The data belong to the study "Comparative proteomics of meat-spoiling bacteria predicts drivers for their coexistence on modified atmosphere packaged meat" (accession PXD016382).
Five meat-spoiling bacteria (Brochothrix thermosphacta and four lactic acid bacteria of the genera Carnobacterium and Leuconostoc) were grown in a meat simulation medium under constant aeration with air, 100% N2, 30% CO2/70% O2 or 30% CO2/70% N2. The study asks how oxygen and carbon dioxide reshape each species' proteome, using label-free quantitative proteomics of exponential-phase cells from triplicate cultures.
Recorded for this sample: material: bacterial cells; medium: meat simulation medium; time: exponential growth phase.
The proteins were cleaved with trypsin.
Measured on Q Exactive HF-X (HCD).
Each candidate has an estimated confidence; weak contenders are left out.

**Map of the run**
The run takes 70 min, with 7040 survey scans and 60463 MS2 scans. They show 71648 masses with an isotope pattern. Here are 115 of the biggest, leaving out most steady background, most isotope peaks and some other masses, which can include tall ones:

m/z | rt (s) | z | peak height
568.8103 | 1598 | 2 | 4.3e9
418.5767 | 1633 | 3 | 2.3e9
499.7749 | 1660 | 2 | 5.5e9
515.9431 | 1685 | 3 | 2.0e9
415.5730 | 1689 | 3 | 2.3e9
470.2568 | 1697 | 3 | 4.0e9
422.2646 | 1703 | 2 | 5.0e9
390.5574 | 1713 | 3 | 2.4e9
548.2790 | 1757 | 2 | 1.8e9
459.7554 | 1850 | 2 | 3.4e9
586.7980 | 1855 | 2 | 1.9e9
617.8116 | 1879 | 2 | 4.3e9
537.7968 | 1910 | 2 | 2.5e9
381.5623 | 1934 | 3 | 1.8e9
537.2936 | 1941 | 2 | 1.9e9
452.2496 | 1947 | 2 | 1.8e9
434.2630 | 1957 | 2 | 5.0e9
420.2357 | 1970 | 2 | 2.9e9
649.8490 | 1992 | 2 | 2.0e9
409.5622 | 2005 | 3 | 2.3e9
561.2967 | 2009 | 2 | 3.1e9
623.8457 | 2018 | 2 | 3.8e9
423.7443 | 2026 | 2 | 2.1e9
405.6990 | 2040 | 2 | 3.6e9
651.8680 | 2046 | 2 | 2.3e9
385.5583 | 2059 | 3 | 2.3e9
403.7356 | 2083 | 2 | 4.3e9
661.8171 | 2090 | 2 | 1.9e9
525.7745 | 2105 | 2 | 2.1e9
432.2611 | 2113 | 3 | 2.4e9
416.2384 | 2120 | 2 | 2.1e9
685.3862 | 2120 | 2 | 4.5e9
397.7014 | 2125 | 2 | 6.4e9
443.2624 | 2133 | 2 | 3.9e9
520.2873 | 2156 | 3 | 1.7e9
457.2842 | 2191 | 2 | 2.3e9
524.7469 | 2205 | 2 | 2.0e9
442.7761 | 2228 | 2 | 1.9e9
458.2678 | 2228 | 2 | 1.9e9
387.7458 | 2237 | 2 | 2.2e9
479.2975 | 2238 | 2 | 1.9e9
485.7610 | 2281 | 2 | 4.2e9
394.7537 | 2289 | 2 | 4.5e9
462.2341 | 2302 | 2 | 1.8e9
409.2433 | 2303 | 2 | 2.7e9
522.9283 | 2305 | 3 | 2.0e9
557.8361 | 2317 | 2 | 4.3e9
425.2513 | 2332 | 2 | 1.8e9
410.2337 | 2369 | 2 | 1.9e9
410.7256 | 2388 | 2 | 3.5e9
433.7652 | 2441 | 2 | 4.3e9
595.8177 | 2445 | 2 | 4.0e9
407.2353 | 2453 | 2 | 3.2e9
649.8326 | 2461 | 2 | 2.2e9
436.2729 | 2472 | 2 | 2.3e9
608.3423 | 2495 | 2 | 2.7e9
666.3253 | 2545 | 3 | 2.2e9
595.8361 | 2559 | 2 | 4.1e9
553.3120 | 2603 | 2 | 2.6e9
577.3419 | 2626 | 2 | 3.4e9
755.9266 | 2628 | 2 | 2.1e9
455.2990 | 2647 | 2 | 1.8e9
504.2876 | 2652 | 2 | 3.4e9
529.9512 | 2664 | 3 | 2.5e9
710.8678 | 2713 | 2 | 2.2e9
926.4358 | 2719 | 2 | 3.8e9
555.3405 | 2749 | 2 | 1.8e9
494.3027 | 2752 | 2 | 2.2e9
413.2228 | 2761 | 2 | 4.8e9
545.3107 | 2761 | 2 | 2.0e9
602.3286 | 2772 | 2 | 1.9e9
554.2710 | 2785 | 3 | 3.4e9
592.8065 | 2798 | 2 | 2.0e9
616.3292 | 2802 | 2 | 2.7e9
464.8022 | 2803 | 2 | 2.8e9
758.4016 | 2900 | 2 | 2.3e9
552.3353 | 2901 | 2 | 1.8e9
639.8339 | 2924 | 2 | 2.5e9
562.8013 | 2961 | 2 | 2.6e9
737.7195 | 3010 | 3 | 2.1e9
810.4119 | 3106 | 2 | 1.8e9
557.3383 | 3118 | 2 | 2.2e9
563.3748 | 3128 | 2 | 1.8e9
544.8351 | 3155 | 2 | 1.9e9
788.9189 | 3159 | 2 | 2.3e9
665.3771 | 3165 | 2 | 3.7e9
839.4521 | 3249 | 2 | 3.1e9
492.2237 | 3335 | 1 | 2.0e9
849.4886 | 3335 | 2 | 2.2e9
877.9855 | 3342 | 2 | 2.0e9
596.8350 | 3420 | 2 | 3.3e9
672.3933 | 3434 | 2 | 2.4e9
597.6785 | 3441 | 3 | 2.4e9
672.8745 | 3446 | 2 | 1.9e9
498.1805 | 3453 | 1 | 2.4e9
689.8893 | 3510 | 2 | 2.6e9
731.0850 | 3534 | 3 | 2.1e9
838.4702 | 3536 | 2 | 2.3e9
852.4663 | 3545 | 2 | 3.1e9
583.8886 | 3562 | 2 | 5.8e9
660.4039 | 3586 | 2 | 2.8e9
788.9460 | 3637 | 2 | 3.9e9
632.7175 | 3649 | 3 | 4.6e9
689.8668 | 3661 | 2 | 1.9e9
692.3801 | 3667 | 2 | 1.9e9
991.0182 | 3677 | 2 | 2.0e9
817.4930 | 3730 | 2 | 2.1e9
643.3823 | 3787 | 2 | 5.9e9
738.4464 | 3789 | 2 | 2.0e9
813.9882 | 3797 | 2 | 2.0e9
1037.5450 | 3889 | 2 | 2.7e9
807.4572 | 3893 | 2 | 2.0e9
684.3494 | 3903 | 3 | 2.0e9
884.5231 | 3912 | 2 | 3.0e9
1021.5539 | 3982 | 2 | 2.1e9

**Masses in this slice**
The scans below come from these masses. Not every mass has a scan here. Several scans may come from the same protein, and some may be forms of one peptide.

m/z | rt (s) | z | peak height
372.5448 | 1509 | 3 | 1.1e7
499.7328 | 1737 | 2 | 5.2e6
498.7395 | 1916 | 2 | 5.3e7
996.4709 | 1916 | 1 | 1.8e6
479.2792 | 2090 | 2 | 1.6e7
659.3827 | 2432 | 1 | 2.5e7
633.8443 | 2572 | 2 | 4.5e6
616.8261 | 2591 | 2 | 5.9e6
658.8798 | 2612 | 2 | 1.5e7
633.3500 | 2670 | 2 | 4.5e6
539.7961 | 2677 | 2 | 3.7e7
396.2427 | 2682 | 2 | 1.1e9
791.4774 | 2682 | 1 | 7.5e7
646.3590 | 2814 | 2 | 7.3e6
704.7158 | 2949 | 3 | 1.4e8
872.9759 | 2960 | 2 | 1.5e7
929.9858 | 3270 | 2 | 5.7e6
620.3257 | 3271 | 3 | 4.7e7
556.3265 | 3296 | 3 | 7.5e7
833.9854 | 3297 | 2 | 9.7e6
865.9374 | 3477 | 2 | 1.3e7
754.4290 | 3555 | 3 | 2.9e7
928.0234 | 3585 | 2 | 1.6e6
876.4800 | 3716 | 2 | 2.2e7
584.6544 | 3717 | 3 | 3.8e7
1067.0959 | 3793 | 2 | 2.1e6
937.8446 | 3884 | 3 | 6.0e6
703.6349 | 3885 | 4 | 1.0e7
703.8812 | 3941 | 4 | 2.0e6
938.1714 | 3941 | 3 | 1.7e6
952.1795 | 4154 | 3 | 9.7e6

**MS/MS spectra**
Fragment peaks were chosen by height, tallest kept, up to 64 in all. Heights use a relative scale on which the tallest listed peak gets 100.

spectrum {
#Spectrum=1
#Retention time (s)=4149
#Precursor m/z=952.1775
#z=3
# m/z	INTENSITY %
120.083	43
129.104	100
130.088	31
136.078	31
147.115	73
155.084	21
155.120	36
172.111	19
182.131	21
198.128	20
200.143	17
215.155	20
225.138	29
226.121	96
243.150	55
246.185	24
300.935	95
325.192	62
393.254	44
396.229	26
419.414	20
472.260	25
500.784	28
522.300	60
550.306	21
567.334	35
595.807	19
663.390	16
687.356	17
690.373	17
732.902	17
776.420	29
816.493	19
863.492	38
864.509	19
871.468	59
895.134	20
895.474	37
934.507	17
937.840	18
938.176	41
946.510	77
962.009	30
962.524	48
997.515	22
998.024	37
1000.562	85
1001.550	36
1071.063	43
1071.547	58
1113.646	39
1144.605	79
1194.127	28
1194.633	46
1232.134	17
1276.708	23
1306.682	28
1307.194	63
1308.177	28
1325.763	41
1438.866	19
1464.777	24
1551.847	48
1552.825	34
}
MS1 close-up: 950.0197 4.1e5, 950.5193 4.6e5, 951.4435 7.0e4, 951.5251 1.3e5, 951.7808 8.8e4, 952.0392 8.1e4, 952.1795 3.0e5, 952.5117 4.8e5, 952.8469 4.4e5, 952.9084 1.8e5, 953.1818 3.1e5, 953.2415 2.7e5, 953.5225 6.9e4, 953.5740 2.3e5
Peptide: [Carbamyl]-KAPQVFFAGNSISSTYLHDLIEFVK
How sure: good
Matched peaks: 120.08 = imm(F), 129.10 = y1-H2O, 130.09 = y1-NH3, 136.08 = imm(Y), 147.12 = y1, 172.11 = b1, 215.16 = a2, 225.14 = b2-H2O, 226.12 = b2-NH3, 243.15 = b2, 246.19 = y2, 325.19 = PQV internal, 393.25 = y3, 396.23 = APQV internal, 472.26 = PQVF internal, 500.78 = y8²⁺, 522.30 = y4, 550.31 = b5-NH3, 567.33 = b5, 595.81 = b11²⁺, 687.36 = b13-NH3²⁺, 690.37 = PQVFFA internal, 732.90 = y12²⁺, 776.42 = y13²⁺, 863.49 = y7, 871.47 = y23³⁺, 946.51 = precursor-NH3³⁺, 962.01 = y17²⁺, 997.52 = y18²⁺, 998.02 = y18²⁺+i, 1000.56 = y8, 1071.06 = y19²⁺, 1113.65 = y9, 1144.61 = y20²⁺, 1194.13 = y21²⁺, 1194.63 = y21²⁺+i, 1276.71 = y10, 1306.68 = y23²⁺, 1307.19 = y23²⁺+i, 1464.78 = y12, 1551.85 = y13

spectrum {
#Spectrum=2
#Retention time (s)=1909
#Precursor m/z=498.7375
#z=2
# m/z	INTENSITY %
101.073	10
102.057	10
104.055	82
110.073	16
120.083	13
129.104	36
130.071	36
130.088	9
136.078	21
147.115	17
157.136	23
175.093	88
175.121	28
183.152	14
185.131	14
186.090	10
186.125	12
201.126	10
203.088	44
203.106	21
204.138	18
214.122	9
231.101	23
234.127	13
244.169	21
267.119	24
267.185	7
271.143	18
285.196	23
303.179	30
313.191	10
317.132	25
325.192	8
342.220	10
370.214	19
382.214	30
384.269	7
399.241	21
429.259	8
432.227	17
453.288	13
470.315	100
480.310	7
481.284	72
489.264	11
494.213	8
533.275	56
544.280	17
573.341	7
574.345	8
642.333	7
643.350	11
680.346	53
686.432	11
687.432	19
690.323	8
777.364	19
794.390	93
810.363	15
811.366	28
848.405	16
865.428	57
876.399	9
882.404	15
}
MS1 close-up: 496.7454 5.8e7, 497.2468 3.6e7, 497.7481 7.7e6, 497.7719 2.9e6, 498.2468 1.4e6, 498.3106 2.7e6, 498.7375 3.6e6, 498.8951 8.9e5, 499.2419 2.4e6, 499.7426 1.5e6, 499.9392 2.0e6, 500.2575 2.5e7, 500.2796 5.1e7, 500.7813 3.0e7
Peptide: MANFTEQR
How sure: firm
Matched peaks: 101.07 = imm(Q), 102.06 = imm(E), 104.06 = imm(M), 120.08 = imm(F), 175.09 = a2, 175.12 = y1, 186.09 = AN internal, 203.09 = b2, 203.11 = TE-CO internal, 231.10 = TE internal, 303.18 = y2, 317.13 = b3, 432.23 = y3, 533.28 = y4, 680.35 = y5, 777.36 = y6-NH3, 794.39 = y6, 848.41 = y7-NH3, 865.43 = y7

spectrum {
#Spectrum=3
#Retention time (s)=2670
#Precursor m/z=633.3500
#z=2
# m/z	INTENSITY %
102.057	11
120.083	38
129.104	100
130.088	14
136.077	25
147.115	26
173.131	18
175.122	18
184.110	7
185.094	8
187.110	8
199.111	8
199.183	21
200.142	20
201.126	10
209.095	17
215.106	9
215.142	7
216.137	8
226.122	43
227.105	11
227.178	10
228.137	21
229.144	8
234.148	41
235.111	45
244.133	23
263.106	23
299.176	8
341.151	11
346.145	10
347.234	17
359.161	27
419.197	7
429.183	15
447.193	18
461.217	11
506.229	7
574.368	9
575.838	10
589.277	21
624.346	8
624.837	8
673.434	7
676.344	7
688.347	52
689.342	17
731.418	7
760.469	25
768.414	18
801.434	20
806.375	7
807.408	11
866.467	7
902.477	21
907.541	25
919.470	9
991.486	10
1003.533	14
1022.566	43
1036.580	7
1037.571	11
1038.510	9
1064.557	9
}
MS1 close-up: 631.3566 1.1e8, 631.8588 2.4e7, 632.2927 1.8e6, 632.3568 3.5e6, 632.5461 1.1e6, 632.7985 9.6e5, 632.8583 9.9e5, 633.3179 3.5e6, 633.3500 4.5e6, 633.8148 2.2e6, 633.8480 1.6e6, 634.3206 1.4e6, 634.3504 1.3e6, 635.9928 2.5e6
Peptide: DKDFSVNIISK
How sure: firm
Matched peaks: 120.08 = imm(F), 129.10 = y1-H2O, 130.09 = y1-NH3, 147.12 = y1, 216.14 = a2, 226.12 = b2-H2O, 227.11 = b2-NH3, 234.15 = y2, 244.13 = b2, 341.15 = b3-H2O, 347.23 = y3, 359.16 = b3, 506.23 = b4, 574.37 = y5, 575.84 = y10²⁺, 624.35 = precursor-H2O²⁺, 624.84 = precursor-NH3²⁺, 673.43 = y6, 760.47 = y7, 806.38 = b7, 907.54 = y8, 919.47 = b8, 1022.57 = y9
Apparently also in the isolation window: DFTTIVQNGDR/2 at m/z 633.32, with 175.12 = y1, 263.11 = b2, 461.22 = y4, 589.28 = y5, 688.35 = y6, 801.43 = y7, 902.48 = y8, 1003.53 = y9

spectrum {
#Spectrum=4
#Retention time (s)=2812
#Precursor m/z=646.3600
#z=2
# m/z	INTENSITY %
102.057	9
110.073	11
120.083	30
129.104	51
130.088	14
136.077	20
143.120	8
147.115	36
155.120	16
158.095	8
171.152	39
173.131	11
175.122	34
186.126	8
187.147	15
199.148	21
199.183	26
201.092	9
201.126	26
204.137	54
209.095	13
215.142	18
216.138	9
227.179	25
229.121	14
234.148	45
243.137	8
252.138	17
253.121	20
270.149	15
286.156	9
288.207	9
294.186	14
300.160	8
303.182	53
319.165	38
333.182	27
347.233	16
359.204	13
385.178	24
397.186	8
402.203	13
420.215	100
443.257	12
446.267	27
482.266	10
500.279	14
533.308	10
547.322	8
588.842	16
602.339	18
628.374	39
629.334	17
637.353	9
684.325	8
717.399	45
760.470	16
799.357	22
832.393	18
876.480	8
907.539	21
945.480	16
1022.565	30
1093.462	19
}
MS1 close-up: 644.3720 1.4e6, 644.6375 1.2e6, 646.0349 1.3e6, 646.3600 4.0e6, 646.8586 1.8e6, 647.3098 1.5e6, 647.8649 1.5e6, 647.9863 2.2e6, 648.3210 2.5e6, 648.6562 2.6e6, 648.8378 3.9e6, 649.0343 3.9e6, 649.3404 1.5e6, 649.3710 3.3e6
Relative to scan 3, the neutral mass is about 26.02 Da heavier. Recurring here: that scan's y1, y2, y3, y7, y8 and y9. Moved by the same mass: scan 3's b2 to 270.15, b3 to 385.18, b7 to 832.39, b8 to 945.48.
Peptide: [Delta:H(2)C(2)]-DKDFSVNIISK
How sure: good
Matched peaks: 120.08 = imm(F), 129.10 = y1-H2O, 130.09 = y1-NH3, 147.12 = y1, 216.14 = y2-H2O, 234.15 = y2, 252.14 = b2-H2O, 253.12 = b2-NH3, 270.15 = b2, 347.23 = y3, 385.18 = b3, 637.35 = precursor-H2O²⁺, 760.47 = y7, 832.39 = b7, 907.54 = y8, 945.48 = b8, 1022.57 = y9

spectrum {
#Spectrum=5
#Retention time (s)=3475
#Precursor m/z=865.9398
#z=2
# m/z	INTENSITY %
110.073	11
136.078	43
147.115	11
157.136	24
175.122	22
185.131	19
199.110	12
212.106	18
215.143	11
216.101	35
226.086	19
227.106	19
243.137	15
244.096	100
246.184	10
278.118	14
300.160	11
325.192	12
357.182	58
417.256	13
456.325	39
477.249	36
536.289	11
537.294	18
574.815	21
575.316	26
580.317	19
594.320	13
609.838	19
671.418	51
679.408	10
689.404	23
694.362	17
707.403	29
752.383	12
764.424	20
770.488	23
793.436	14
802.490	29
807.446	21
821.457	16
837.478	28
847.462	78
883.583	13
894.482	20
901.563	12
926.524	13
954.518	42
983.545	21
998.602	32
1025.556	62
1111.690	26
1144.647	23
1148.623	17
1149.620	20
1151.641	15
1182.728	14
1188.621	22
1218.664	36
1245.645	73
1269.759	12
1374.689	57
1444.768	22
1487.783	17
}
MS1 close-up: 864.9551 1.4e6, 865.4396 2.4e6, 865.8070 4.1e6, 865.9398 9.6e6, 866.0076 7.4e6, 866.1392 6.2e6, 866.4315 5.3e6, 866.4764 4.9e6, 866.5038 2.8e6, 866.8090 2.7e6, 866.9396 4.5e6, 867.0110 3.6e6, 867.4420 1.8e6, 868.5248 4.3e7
Peptide: NELEGYAFNLYLER
How sure: firm
Matched peaks: 136.08 = imm(Y), 175.12 = y1, 216.10 = a2, 226.09 = b2-H2O, 244.10 = b2, 300.16 = LEG internal, 357.18 = b3, 417.26 = y3, 580.32 = y4, 807.45 = y6, 954.52 = y7, 1025.56 = y8, 1188.62 = y9, 1245.65 = y10, 1374.69 = y11, 1487.78 = y12
Apparently also in the isolation window: AIYNSALDLVGGTPIVK/2 at m/z 866.00, with 147.12 = y1, 185.13 = b2, 246.18 = y2, 456.33 = y4, 671.42 = y7, 770.49 = y8, 998.60 = y10, 1111.69 = y11, 1182.73 = y12, 1269.76 = y13

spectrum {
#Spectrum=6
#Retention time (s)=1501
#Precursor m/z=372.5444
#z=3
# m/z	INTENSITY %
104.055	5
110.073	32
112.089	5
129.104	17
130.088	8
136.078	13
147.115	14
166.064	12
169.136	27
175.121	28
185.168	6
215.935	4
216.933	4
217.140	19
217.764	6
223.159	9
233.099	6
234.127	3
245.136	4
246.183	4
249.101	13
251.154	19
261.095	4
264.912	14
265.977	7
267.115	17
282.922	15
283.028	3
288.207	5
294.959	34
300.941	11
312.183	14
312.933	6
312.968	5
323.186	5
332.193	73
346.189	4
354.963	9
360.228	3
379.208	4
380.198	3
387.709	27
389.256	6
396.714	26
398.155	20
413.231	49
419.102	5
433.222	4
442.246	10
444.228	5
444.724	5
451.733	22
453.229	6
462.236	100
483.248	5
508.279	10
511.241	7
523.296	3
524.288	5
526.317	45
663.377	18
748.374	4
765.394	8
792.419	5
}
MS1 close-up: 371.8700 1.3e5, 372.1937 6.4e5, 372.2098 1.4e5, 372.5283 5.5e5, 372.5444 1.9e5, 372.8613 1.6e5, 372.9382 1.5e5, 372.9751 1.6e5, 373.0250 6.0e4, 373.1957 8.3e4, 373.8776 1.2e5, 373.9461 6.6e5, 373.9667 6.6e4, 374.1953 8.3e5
Peptide: VIHQNYNVK isolated at M+1
How sure: good
Matched peaks: 110.07 = imm(H), 129.10 = y1-H2O, 130.09 = y1-NH3, 136.08 = imm(Y), 147.12 = y1, 185.17 = a2, 246.18 = y2, 360.23 = y3, 451.73 = y7²⁺, 508.28 = y8²⁺, 523.30 = y4, 748.37 = y6-NH3, 765.39 = y6

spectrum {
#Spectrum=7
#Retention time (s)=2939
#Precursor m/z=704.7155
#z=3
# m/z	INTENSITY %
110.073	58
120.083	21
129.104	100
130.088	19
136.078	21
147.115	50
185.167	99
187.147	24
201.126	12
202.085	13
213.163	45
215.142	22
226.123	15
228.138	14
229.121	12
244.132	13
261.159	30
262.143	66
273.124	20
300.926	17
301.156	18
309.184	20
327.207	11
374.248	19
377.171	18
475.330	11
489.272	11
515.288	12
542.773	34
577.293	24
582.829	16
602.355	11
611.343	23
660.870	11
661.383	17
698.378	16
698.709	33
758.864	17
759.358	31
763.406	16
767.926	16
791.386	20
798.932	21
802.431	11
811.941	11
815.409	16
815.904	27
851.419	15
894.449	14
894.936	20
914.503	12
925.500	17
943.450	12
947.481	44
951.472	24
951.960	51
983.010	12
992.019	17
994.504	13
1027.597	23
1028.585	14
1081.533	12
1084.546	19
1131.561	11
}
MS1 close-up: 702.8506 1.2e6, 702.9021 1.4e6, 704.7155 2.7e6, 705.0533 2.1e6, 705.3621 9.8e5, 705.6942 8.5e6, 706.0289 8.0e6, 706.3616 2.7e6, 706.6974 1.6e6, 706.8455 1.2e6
Peptide: unknown

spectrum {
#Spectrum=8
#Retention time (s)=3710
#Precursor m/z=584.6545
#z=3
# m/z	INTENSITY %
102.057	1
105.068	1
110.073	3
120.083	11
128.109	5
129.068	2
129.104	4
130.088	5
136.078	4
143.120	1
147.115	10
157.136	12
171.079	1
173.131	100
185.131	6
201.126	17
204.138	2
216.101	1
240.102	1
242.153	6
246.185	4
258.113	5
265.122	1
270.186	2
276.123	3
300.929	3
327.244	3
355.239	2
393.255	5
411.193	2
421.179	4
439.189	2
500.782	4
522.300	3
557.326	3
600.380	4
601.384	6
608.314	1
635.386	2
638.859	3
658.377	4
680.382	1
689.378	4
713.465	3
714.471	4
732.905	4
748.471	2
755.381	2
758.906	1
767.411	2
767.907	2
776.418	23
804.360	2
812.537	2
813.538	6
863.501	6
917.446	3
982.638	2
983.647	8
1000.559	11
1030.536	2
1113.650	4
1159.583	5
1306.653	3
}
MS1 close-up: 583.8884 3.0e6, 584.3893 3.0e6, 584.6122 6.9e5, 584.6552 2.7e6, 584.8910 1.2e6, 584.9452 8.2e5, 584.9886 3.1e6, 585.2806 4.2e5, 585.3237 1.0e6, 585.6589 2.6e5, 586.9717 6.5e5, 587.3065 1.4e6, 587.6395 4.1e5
Against scan 1, this peptide measures about 1102.57 Da lighter. Recurring here: scan 1's y3, y4, y7, y8, y8²⁺, y9, y12²⁺ and y13²⁺.
Peptide: SISSTYLHDLIEFVK
How sure: firm
Matched peaks: 102.06 = imm(E), 110.07 = imm(H), 120.08 = imm(F), 129.10 = y1-H2O, 130.09 = y1-NH3, 136.08 = imm(Y), 147.12 = y1, 173.13 = a2, 201.13 = b2, 246.19 = y2, 258.11 = SST-H2O internal, 265.12 = TY internal, 276.12 = SST internal, 393.26 = y3, 439.19 = SSTY internal, 500.78 = y8²⁺, 522.30 = y4, 557.33 = y9²⁺, 635.39 = y5, 638.86 = y10²⁺, 680.38 = y11-H2O²⁺, 689.38 = y11²⁺, 732.91 = y12²⁺, 748.47 = y6, 767.41 = y13-H2O²⁺, 767.91 = y13-NH3²⁺, 776.42 = y13²⁺, 863.50 = y7, 1000.56 = y8, 1113.65 = y9

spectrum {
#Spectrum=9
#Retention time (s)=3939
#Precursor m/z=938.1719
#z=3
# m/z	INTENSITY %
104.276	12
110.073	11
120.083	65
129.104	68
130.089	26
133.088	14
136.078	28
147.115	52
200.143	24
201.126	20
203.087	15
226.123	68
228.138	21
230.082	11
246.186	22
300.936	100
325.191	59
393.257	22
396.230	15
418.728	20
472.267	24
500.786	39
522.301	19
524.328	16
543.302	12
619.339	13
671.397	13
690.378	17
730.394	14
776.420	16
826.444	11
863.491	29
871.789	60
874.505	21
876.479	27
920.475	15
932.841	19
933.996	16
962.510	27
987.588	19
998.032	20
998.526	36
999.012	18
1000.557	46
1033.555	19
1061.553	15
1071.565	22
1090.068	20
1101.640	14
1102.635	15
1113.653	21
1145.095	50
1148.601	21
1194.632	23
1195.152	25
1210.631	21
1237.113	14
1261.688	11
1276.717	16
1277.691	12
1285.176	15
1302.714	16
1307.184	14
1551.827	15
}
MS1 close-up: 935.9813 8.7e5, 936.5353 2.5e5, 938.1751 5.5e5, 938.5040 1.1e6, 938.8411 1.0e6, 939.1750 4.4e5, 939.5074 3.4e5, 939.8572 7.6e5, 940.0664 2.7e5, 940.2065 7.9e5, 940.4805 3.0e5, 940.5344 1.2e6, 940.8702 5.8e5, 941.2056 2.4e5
Against scan 1, this peptide measures about 42.02 Da lighter. The peaks in common include that scan's y3, y4, y8, y8²⁺, y9, y10, y13 and y13²⁺.
Peptide: KAPQVFFAGN[Deamidated]SISSTYLHDLIEFVK
How sure: firm
Matched peaks: 110.07 = imm(H), 120.08 = imm(F), 129.10 = y1-H2O, 130.09 = y1-NH3, 136.08 = imm(Y), 147.12 = y1, 200.14 = b2, 246.19 = y2, 325.19 = PQV internal, 393.26 = y3, 396.23 = APQV internal, 472.27 = PQVF internal, 500.79 = y8²⁺, 522.30 = y4, 524.33 = b5, 671.40 = b6, 776.42 = y13²⁺, 871.79 = y23³⁺, 876.48 = y15²⁺, 934.00 = y16²⁺, 962.51 = y17²⁺, 998.03 = y18²⁺, 998.53 = y18²⁺+i, 1000.56 = y8, 1061.55 = b10, 1071.57 = y19²⁺, 1113.65 = y9, 1145.10 = y20²⁺, 1148.60 = b11, 1194.63 = y21²⁺, 1210.63 = b22²⁺, 1261.69 = b12, 1276.72 = y10, 1307.18 = y23²⁺, 1551.83 = y13

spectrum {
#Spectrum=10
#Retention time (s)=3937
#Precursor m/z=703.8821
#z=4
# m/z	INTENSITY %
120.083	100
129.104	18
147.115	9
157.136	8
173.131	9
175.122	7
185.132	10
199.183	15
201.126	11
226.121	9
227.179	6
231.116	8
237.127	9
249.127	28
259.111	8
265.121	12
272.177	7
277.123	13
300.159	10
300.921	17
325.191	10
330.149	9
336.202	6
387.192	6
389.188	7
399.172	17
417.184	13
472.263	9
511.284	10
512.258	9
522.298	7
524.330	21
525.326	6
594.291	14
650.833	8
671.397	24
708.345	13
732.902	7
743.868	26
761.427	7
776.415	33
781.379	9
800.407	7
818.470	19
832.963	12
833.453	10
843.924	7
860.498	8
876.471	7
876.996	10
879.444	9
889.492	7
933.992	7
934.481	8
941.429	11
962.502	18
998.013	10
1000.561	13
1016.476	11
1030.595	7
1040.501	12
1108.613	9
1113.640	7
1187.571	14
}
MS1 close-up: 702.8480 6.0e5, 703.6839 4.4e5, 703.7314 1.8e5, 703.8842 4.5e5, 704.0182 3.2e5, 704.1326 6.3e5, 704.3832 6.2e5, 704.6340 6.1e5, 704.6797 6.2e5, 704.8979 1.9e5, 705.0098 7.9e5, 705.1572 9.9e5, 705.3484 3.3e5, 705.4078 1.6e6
The same neutral mass as scan 9, at another charge and at about the same time. The peaks in common include that scan's y4, y8, y9, y13²⁺, y15²⁺, y16²⁺, y17²⁺ and y18²⁺.
Peptide: KAPQVFFAGN[Deamidated]SISSTYLHDLIEFVK
How sure: firm
Matched peaks: 120.08 = imm(F), 129.10 = y1-H2O, 147.12 = y1, 325.19 = PQV internal, 336.20 = b6²⁺, 472.26 = PQVF internal, 522.30 = y4, 524.33 = b5, 671.40 = b6, 732.90 = y12²⁺, 776.42 = y13²⁺, 818.47 = b7, 832.96 = y14²⁺, 876.47 = y15²⁺, 889.49 = b8, 933.99 = y16²⁺, 962.50 = y17²⁺, 998.01 = y18²⁺, 1000.56 = y8, 1113.64 = y9

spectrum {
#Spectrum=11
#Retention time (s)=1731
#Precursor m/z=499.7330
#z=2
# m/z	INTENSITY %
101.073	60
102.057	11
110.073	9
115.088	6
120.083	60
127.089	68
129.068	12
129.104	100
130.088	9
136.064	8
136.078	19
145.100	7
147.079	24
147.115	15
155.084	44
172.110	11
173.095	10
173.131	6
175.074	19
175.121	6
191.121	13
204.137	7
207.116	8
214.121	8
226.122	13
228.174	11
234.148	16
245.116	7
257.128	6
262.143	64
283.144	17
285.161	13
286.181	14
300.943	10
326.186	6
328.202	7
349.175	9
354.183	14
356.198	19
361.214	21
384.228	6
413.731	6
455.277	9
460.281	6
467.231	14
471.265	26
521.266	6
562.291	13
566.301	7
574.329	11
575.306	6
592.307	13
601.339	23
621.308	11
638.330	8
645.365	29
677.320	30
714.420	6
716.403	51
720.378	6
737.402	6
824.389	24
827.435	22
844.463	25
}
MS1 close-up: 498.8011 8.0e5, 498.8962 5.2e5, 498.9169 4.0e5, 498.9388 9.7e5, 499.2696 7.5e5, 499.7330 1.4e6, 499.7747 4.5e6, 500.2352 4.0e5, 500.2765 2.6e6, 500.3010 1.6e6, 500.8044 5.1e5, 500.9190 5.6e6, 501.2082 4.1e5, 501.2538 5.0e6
Peptide: SSFN[Deamidated]NVDSK
How sure: good
Matched peaks: 120.08 = imm(F), 129.10 = y1-H2O, 130.09 = y1-NH3, 147.08 = a2, 147.12 = y1, 175.07 = b2, 234.15 = y2, 349.18 = y3, 562.29 = y5, 677.32 = y6, 824.39 = y7

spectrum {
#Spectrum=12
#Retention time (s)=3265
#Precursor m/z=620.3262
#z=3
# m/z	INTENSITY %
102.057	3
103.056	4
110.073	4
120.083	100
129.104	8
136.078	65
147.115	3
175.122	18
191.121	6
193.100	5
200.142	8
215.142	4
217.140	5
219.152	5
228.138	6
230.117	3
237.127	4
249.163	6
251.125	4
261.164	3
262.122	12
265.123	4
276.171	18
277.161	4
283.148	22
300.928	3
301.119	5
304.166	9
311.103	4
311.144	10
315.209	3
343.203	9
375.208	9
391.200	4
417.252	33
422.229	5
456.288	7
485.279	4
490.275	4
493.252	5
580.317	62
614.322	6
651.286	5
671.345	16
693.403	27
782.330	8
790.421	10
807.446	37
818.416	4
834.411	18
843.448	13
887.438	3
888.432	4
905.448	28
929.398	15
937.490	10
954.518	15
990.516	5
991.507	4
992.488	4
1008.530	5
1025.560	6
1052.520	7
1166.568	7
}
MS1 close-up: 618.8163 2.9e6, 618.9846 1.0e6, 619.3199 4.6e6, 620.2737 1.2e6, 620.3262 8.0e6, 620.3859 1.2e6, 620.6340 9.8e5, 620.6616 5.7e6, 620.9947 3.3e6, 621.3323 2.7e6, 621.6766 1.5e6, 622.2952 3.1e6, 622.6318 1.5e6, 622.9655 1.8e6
Relative to scan 5, this peptide measures about 128.09 Da heavier. Shared peaks include that scan's y1, y3, y4, y6, y7 and y8. Moved by the same mass: that scan's b3 to 485.28 (b4 here).
Peptide: KNELEGYAFNLYLER
How sure: firm
Matched peaks: 102.06 = imm(E), 120.08 = imm(F), 136.08 = imm(Y), 175.12 = y1, 200.14 = NL-CO internal, 228.14 = NL internal, 249.16 = LY-CO internal, 262.12 = FN internal, 277.16 = LY internal, 304.17 = y2, 375.21 = FNL internal, 391.20 = NLY internal, 417.25 = y3, 485.28 = b4, 580.32 = y4, 614.32 = b5, 671.35 = b6, 693.40 = y5, 790.42 = y6-NH3, 807.45 = y6, 834.41 = b7, 887.44 = b8-H2O, 905.45 = b8, 937.49 = y7-NH3, 954.52 = y7, 1008.53 = y8-NH3, 1025.56 = y8, 1052.52 = b9, 1166.57 = b10

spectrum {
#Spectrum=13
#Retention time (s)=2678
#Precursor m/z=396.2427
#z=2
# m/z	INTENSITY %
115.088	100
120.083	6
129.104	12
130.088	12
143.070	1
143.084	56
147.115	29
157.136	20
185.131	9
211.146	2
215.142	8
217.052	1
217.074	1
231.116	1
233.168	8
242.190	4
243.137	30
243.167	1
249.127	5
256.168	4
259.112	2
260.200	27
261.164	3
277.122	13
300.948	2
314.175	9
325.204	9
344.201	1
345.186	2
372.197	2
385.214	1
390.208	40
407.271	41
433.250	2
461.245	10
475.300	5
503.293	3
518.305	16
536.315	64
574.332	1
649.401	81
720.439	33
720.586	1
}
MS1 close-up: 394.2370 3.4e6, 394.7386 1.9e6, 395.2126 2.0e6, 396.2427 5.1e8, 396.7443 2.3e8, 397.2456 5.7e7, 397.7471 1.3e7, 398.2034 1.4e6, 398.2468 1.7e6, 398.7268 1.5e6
Peptide: AAIEFIK
How sure: firm
Matched peaks: 115.09 = a2, 120.08 = imm(F), 129.10 = y1-H2O, 130.09 = y1-NH3, 143.08 = b2, 147.12 = y1, 157.14 = AI-CO internal, 185.13 = AI internal, 215.14 = IE-CO internal, 233.17 = FI-CO internal, 242.19 = y2-H2O, 243.14 = IE internal, 249.13 = EF-CO internal, 256.17 = b3, 259.11 = EF-H2O internal, 260.20 = y2, 261.16 = FI internal, 277.12 = EF internal, 314.18 = AIE internal, 325.20 = y5²⁺, 372.20 = IEF-H2O internal, 385.21 = b4, 390.21 = IEF internal, 407.27 = y3, 461.25 = AIEF internal, 503.29 = IEFI internal, 518.31 = y4-H2O, 536.32 = y4, 649.40 = y5, 720.44 = y6

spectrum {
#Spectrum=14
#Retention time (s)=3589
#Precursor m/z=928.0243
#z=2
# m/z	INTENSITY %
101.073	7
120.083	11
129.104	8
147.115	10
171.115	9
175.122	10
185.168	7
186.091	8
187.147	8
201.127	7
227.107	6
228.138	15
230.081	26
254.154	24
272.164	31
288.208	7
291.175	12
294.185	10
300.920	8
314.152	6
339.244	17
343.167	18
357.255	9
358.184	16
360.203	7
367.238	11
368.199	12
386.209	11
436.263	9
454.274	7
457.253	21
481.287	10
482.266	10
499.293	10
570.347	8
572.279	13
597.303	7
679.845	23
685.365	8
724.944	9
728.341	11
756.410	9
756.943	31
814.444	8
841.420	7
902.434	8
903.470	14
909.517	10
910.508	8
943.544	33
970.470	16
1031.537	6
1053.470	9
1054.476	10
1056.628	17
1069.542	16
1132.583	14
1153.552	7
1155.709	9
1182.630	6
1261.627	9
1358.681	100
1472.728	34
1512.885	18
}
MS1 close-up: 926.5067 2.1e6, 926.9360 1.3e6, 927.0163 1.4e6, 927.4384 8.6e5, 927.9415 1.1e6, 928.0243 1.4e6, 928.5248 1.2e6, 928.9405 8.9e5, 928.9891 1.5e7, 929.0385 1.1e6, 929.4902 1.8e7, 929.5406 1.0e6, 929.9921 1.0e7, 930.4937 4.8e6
Peptide: NDIPLM[Oxidation]VLGNGSNLIIR
How sure: good
Matched peaks: 175.12 = y1, 230.08 = b2, 288.21 = y2, 343.17 = b3, 724.94 = y14-CH4SO²⁺, 756.94 = y14²⁺, 943.54 = y9, 1056.63 = y10, 1155.71 = y11, 1512.89 = y14
Apparently also in the isolation window: LGTINPETQFALDYFK/2 at m/z 928.99, with 147.12 = y1, 171.12 = b2, 272.16 = b3, 294.19 = y2, 457.25 = y3, 499.29 = b5, 572.28 = y4, 685.37 = y5, 756.41 = y6, 903.47 = y7, 1031.54 = y8, 1132.58 = y9, 1261.63 = y10, 1358.68 = y11, 1472.73 = y12

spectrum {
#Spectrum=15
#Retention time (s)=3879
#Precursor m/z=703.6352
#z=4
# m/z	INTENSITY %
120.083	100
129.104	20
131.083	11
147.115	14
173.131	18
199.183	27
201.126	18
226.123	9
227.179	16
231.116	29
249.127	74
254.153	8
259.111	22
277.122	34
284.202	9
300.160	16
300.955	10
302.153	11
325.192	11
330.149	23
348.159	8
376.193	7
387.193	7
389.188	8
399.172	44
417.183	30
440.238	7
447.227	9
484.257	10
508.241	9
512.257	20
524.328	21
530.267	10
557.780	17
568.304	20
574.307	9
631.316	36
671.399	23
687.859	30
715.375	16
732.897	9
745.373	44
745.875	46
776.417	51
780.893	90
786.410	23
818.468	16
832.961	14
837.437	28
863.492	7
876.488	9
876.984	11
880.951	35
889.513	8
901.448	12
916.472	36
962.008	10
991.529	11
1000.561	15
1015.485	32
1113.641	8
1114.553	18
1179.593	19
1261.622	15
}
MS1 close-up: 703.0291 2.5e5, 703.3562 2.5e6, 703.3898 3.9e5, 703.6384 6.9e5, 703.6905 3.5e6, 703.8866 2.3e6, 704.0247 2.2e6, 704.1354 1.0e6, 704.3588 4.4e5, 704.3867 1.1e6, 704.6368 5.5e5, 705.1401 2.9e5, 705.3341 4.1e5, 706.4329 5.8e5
Relative to scan 9, the neutral mass is about 0.98 Da lighter. Shared peaks include scan 9's b5, b6, y1, y8, y9 and y13²⁺. Shifted by that mass, divided by the ion's charge: scan 9's y17²⁺ to 962.01.
Peptide: KAPQVFFAGNSISSTYLHDLIEFVK
How sure: good
Matched peaks: 120.08 = imm(F), 129.10 = y1-H2O, 147.12 = y1, 254.15 = b5-NH3²⁺, 325.19 = PQV internal, 376.19 = EFV internal, 524.33 = b5, 574.31 = b11²⁺, 671.40 = b6, 732.90 = y12²⁺, 776.42 = y13²⁺, 818.47 = b7, 832.96 = y14²⁺, 863.49 = y7, 889.51 = b8, 962.01 = y17²⁺, 1000.56 = y8, 1113.64 = y9

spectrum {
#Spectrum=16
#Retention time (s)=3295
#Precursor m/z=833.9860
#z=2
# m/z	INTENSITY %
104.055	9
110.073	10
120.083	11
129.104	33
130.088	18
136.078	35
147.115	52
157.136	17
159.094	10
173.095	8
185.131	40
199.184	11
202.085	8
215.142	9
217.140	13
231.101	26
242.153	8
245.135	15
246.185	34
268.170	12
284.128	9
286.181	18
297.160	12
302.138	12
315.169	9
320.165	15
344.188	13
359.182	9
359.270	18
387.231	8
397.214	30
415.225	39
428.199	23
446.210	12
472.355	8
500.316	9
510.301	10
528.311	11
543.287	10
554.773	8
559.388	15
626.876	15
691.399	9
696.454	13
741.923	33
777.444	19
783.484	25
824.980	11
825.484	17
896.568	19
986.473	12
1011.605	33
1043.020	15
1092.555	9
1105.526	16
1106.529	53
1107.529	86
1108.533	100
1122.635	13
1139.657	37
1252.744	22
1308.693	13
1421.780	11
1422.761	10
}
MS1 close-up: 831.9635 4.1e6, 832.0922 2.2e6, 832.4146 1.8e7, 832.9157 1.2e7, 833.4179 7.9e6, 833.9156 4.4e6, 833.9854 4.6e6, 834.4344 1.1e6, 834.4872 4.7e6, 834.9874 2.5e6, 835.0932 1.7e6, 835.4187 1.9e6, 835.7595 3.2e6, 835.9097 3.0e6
Peptide: IATELQDLSHSLLVK
How sure: firm
Matched peaks: 110.07 = imm(H), 129.10 = y1-H2O, 130.09 = y1-NH3, 147.12 = y1, 157.14 = a2, 173.10 = AT internal, 185.13 = b2, 231.10 = TE internal, 242.15 = LQ internal, 246.19 = y2, 268.17 = b3-H2O, 284.13 = ATE-H2O internal, 286.18 = b3, 302.14 = ATE internal, 344.19 = TEL internal, 359.27 = y3, 387.23 = a4, 397.21 = b4-H2O, 415.23 = b4, 472.36 = y4, 500.32 = a5, 510.30 = b5-H2O, 528.31 = b5, 559.39 = y5, 626.88 = y11²⁺, 691.40 = y12²⁺, 696.45 = y6, 741.92 = y13²⁺, 777.44 = y14²⁺, 783.48 = y7, 824.98 = precursor-H2O²⁺, 825.48 = precursor-H2O²⁺+i, 896.57 = y8, 1011.61 = y9, 1122.64 = y10-NH3, 1139.66 = y10, 1252.74 = y11, 1308.69 = b12, 1421.78 = b13

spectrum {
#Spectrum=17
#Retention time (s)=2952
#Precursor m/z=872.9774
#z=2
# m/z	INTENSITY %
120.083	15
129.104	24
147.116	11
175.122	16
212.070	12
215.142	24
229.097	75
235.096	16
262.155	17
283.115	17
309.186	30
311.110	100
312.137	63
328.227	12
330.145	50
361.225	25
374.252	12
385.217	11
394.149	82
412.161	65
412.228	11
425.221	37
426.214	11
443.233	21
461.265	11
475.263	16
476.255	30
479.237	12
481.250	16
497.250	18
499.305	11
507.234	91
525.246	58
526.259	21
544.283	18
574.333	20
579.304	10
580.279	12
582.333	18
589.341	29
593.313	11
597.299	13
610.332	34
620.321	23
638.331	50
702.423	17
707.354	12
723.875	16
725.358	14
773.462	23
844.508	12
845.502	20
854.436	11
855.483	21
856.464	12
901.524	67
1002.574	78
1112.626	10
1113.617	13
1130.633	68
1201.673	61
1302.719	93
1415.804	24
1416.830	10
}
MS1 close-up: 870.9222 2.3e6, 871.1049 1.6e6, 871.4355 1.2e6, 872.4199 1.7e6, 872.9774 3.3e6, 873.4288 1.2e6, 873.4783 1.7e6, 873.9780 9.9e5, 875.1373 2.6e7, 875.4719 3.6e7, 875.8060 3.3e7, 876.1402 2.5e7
Peptide: NNTLTAQTGAAIIDVSR
How sure: firm
Matched peaks: 175.12 = y1, 212.07 = b2-NH3, 215.14 = TL internal, 229.10 = b2, 262.16 = y2, 312.14 = b3-H2O, 330.15 = b3, 361.23 = y3, 425.22 = b4-H2O, 443.23 = b4, 476.26 = y4, 544.28 = b5, 589.34 = y5, 702.42 = y6, 773.46 = y7, 844.51 = y8, 901.52 = y9, 1002.57 = y10, 1112.63 = y11-H2O, 1130.63 = y11, 1201.67 = y12, 1302.72 = y13, 1415.80 = y14

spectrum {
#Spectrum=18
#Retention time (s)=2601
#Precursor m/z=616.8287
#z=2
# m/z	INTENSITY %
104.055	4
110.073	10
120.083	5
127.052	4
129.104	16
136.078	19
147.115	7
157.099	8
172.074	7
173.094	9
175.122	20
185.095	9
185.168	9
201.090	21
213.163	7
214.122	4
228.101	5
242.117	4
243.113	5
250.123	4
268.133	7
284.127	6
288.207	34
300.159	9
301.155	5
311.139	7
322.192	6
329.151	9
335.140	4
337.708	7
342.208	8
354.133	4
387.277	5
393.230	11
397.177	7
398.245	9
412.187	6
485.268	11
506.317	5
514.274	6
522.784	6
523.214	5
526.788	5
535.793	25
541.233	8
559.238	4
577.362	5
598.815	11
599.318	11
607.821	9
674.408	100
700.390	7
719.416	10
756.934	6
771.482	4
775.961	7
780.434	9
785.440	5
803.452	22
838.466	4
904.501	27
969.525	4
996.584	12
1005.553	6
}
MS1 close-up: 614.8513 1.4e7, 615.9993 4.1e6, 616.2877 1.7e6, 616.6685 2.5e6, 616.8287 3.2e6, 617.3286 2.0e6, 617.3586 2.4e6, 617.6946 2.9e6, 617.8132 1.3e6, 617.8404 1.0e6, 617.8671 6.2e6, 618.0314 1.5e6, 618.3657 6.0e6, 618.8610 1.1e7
Peptide: S[Dehydrated]GTTTEPALAFR
How sure: tentative
Close rivals: S[Dehydrated]GTTTEPAIAFR, speculative; SGT[Dehydrated]TTEPAIAFR, speculative
Matched peaks for the first candidate: 120.08 = imm(F), 127.05 = b2, 175.12 = y1, 228.10 = b3, 301.16 = a4, 311.14 = b4-H2O, 322.19 = y2, 329.15 = b4, 337.71 = y6²⁺, 393.23 = y3, 412.19 = b5-H2O, 506.32 = y4, 541.23 = b6-H2O, 607.82 = precursor-H2O²⁺, 674.41 = y6, 785.44 = y7-H2O, 803.45 = y7, 904.50 = y8, 1005.55 = y9

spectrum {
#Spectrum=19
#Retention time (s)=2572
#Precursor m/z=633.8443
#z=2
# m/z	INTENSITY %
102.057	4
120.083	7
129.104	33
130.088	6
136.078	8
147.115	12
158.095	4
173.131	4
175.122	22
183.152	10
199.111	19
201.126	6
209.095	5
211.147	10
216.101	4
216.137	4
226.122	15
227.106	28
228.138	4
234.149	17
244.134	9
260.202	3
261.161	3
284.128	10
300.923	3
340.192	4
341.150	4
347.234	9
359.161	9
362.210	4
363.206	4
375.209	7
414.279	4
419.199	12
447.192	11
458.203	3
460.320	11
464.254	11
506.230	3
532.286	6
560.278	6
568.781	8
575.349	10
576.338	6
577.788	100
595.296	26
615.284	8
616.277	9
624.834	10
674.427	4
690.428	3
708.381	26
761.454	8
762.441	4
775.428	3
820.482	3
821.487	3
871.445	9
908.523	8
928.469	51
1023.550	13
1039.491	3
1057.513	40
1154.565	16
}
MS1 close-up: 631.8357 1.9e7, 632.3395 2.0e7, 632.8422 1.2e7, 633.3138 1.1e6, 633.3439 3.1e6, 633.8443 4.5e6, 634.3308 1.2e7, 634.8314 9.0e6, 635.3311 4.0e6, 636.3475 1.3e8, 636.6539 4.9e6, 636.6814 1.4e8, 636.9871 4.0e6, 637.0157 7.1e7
Compared with scan 3, this peptide measures about 0.99 Da heavier. Recurring here: that scan's b2, b3, b4, y1, y2 and y3. Shifted by that mass: that scan's y5 to 575.35, y7 to 761.45, y8 to 908.52, y9 to 1023.55.
Peptide: DKDFSVN[Deamidated]IISK
How sure: firm
Matched peaks: 120.08 = imm(F), 129.10 = y1-H2O, 130.09 = y1-NH3, 147.12 = y1, 216.14 = a2, 226.12 = b2-H2O, 227.11 = b2-NH3, 234.15 = y2, 244.13 = b2, 341.15 = b3-H2O, 347.23 = y3, 359.16 = b3, 460.32 = y4, 506.23 = b4, 575.35 = y5, 624.83 = precursor-H2O²⁺, 761.45 = y7, 908.52 = y8, 1023.55 = y9

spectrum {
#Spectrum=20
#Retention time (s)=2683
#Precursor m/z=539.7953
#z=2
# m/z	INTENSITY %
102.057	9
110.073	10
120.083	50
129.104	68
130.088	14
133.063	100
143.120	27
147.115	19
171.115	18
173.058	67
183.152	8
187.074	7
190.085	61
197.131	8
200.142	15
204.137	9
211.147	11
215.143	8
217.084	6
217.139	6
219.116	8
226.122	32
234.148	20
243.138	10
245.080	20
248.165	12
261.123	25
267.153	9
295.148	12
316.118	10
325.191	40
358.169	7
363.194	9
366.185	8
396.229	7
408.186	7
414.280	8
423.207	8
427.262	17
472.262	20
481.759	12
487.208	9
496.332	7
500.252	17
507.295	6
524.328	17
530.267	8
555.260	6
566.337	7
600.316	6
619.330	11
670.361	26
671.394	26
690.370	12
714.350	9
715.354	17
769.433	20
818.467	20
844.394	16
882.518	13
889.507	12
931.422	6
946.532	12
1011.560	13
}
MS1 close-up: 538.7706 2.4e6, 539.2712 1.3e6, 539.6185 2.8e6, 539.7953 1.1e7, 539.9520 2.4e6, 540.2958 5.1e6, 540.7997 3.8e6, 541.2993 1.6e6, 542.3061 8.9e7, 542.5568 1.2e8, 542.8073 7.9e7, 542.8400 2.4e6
Relative to scan 15, this peptide measures about 1732.94 Da lighter. Recurring here: scan 15's b5, b6, b7 and b8.
Peptide: KAPQVFFAGN
How sure: firm
Matched peaks: 120.08 = imm(F), 133.06 = y1, 173.06 = y2-NH3, 190.09 = y2, 200.14 = b2, 261.12 = y3, 325.19 = PQV internal, 366.19 = FFA internal, 396.23 = APQV internal, 423.21 = FFAG internal, 472.26 = PQVF internal, 496.33 = a5, 507.30 = b5-NH3, 524.33 = b5, 555.26 = y5, 619.33 = PQVFF internal, 671.39 = b6, 690.37 = PQVFFA internal, 818.47 = b7, 889.51 = b8, 946.53 = b9

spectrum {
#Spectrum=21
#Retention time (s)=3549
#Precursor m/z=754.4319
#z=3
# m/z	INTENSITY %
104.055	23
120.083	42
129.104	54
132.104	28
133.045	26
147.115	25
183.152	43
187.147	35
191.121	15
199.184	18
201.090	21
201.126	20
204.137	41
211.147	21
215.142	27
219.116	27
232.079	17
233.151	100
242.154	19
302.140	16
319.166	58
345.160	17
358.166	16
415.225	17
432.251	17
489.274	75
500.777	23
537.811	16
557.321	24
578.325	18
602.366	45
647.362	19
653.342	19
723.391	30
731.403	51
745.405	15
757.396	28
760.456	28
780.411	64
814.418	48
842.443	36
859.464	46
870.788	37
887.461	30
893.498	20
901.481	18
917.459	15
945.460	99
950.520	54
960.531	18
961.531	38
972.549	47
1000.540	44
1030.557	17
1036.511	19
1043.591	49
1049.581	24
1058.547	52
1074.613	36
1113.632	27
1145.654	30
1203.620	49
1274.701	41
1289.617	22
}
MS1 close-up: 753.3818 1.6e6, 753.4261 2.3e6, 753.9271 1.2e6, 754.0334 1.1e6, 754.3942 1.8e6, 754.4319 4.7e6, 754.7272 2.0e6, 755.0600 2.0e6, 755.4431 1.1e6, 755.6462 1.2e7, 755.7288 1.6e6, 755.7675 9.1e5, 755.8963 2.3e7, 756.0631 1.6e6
Peptide: KIQSDSEVLIVVGIGGSYLGAR
How sure: good
Matched peaks: 500.78 = b9²⁺, 557.32 = b10²⁺, 723.39 = y7, 780.41 = y8, 859.46 = a8, 887.46 = b8, 893.50 = y9, 950.52 = y10, 972.55 = a9, 1000.54 = b9, 1049.58 = y11, 1113.63 = b10

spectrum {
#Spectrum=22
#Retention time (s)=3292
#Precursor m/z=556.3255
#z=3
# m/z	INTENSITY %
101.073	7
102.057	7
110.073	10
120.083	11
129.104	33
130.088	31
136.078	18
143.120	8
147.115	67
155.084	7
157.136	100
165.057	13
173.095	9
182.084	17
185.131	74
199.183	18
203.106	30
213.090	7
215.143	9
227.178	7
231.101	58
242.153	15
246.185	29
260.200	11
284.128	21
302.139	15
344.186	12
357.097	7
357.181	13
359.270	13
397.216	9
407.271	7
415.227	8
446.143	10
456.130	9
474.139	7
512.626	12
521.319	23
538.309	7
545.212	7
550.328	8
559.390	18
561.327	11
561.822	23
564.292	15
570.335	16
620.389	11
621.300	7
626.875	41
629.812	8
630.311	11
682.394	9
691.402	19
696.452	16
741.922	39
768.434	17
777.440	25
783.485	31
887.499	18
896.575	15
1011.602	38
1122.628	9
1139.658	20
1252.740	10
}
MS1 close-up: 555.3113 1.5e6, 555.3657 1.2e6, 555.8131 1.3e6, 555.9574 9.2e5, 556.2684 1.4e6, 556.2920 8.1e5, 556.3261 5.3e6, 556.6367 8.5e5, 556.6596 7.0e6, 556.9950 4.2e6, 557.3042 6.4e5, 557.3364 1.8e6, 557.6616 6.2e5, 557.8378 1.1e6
Same neutral mass as scan 16, in a different charge state and at about the same time. Recurring here: scan 16's y8, y9, y10, y11, y11²⁺, y12²⁺, y13²⁺ and y14²⁺.
Peptide: IATELQDLSHSLLVK
How sure: firm
Matched peaks: 101.07 = imm(Q), 102.06 = imm(E), 110.07 = imm(H), 129.10 = y1-H2O, 130.09 = y1-NH3, 147.12 = y1, 155.08 = AT-H2O internal, 157.14 = a2, 173.10 = AT internal, 185.13 = b2, 199.18 = LL-CO internal, 203.11 = TE-CO internal, 213.09 = TE-H2O internal, 227.18 = LL internal, 231.10 = TE internal, 242.15 = LQ internal, 246.19 = y2, 284.13 = ATE-H2O internal, 302.14 = ATE internal, 344.19 = TEL internal, 357.18 = LQD internal, 359.27 = y3, 397.22 = b4-H2O, 415.23 = b4, 559.39 = y5, 561.33 = y10-H2O²⁺, 561.82 = y10-NH3²⁺, 570.34 = y10²⁺, 626.88 = y11²⁺, 682.39 = y12-H2O²⁺, 691.40 = y12²⁺, 696.45 = y6, 741.92 = y13²⁺, 768.43 = y14-H2O²⁺, 777.44 = y14²⁺, 783.49 = y7, 896.58 = y8, 1011.60 = y9, 1122.63 = y10-NH3, 1139.66 = y10, 1252.74 = y11

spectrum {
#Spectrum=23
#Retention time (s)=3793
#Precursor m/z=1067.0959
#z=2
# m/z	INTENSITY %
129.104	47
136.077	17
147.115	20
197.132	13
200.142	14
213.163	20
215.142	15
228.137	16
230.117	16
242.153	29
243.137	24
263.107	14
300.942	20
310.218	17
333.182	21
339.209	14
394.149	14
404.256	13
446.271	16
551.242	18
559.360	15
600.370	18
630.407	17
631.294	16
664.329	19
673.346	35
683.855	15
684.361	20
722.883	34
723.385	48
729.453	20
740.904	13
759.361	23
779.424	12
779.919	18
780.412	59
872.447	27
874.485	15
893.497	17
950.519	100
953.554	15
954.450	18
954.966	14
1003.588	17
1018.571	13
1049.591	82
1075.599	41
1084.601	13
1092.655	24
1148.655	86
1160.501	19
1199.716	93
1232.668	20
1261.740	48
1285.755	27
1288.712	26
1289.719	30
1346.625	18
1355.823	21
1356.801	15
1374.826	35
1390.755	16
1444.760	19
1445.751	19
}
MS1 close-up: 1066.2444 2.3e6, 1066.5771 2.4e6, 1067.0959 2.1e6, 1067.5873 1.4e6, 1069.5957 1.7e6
Relative to scan 21, the neutral mass is about 128.10 Da lighter. Shared peaks include that scan's y7, y8, y9, y10 and y11. Shifted by that mass: that scan's b8 to 759.36 (b7 here), b9 to 872.45 (b8 here).
Peptide: IQSDSEVLIVVGIGGSYLGAR
How sure: good
Matched peaks: 136.08 = imm(Y), 228.14 = GIG internal, 242.15 = b2, 723.39 = y7, 759.36 = b7, 780.41 = y8, 872.45 = b8, 893.50 = y9, 950.52 = y10, 1049.59 = y11, 1084.60 = b10, 1148.66 = y12, 1261.74 = y13, 1374.83 = y14

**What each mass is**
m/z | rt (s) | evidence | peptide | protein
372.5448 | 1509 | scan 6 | VIHQNYNVK isolated at M+1 | murB
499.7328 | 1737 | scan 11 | SSFN[Deamidated]NVDSK | pgi
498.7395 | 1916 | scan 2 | MANFTEQR | murB
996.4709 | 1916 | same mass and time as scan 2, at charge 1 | MANFTEQR | murB
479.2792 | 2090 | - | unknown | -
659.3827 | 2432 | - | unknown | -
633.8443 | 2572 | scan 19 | DKDFSVN[Deamidated]IISK | pgi
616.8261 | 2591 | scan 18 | S[Dehydrated]GTTTEPALAFR (site uncertain) | pgi
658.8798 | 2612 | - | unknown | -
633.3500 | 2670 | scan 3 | DKDFSVNIISK | pgi
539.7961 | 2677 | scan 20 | KAPQVFFAGN | pgi
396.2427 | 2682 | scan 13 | AAIEFIK | pgi
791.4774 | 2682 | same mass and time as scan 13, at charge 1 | AAIEFIK | pgi
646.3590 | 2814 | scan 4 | [Delta:H(2)C(2)]-DKDFSVNIISK | pgi
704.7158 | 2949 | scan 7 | unknown | -
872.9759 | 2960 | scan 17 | NNTLTAQTGAAIIDVSR | murB
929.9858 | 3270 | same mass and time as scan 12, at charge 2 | KNELEGYAFNLYLER | Putative chaperone involved in Fe-S cluster assembly (A0A2X0S2B7)
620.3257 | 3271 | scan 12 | KNELEGYAFNLYLER | Putative chaperone involved in Fe-S cluster assembly (A0A2X0S2B7)
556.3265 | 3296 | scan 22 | IATELQDLSHSLLVK | murB
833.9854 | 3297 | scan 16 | IATELQDLSHSLLVK | murB
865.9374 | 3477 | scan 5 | NELEGYAFNLYLER | Putative chaperone involved in Fe-S cluster assembly (A0A2X0S2B7)
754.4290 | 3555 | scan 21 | KIQSDSEVLIVVGIGGSYLGAR | pgi
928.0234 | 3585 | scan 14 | NDIPLM[Oxidation]VLGNGSNLIIR | murB
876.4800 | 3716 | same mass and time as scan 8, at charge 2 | SISSTYLHDLIEFVK | pgi
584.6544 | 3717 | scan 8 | SISSTYLHDLIEFVK | pgi
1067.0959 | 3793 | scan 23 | IQSDSEVLIVVGIGGSYLGAR | pgi
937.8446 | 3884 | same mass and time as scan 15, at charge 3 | KAPQVFFAGNSISSTYLHDLIEFVK | pgi
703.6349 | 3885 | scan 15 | KAPQVFFAGNSISSTYLHDLIEFVK | pgi
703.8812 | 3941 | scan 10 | KAPQVFFAGN[Deamidated]SISSTYLHDLIEFVK | pgi
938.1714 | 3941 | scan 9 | KAPQVFFAGN[Deamidated]SISSTYLHDLIEFVK | pgi
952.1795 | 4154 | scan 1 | [Carbamyl]-KAPQVFFAGNSISSTYLHDLIEFVK | pgi

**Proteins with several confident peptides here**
- Scans 1, 3, 4, 8, 9, 10, 11, 13, 15, 18, 19, 20, 21 and 23: 9 peptides of Glucose-6-phosphate isomerase (pgi, A0A1D2LA04). These scans cover residues 68-105 and 109-156 of its 450 residues.
- Scans 2, 6, 14, 16, 17 and 22: 5 peptides of UDP-N-acetylenolpyruvoylglucosamine reductase (murB, A0A2X0PYL0). These scans cover residues 5-19, 58-74, 95-111, 207-214 and 285-293 of its 307 residues.
- Scans 5 and 12: 2 peptides of Putative chaperone involved in Fe-S cluster assembly (BTBSAS_220034, A0A2X0S2B7). These scans cover residues 24-38 of its 189 residues.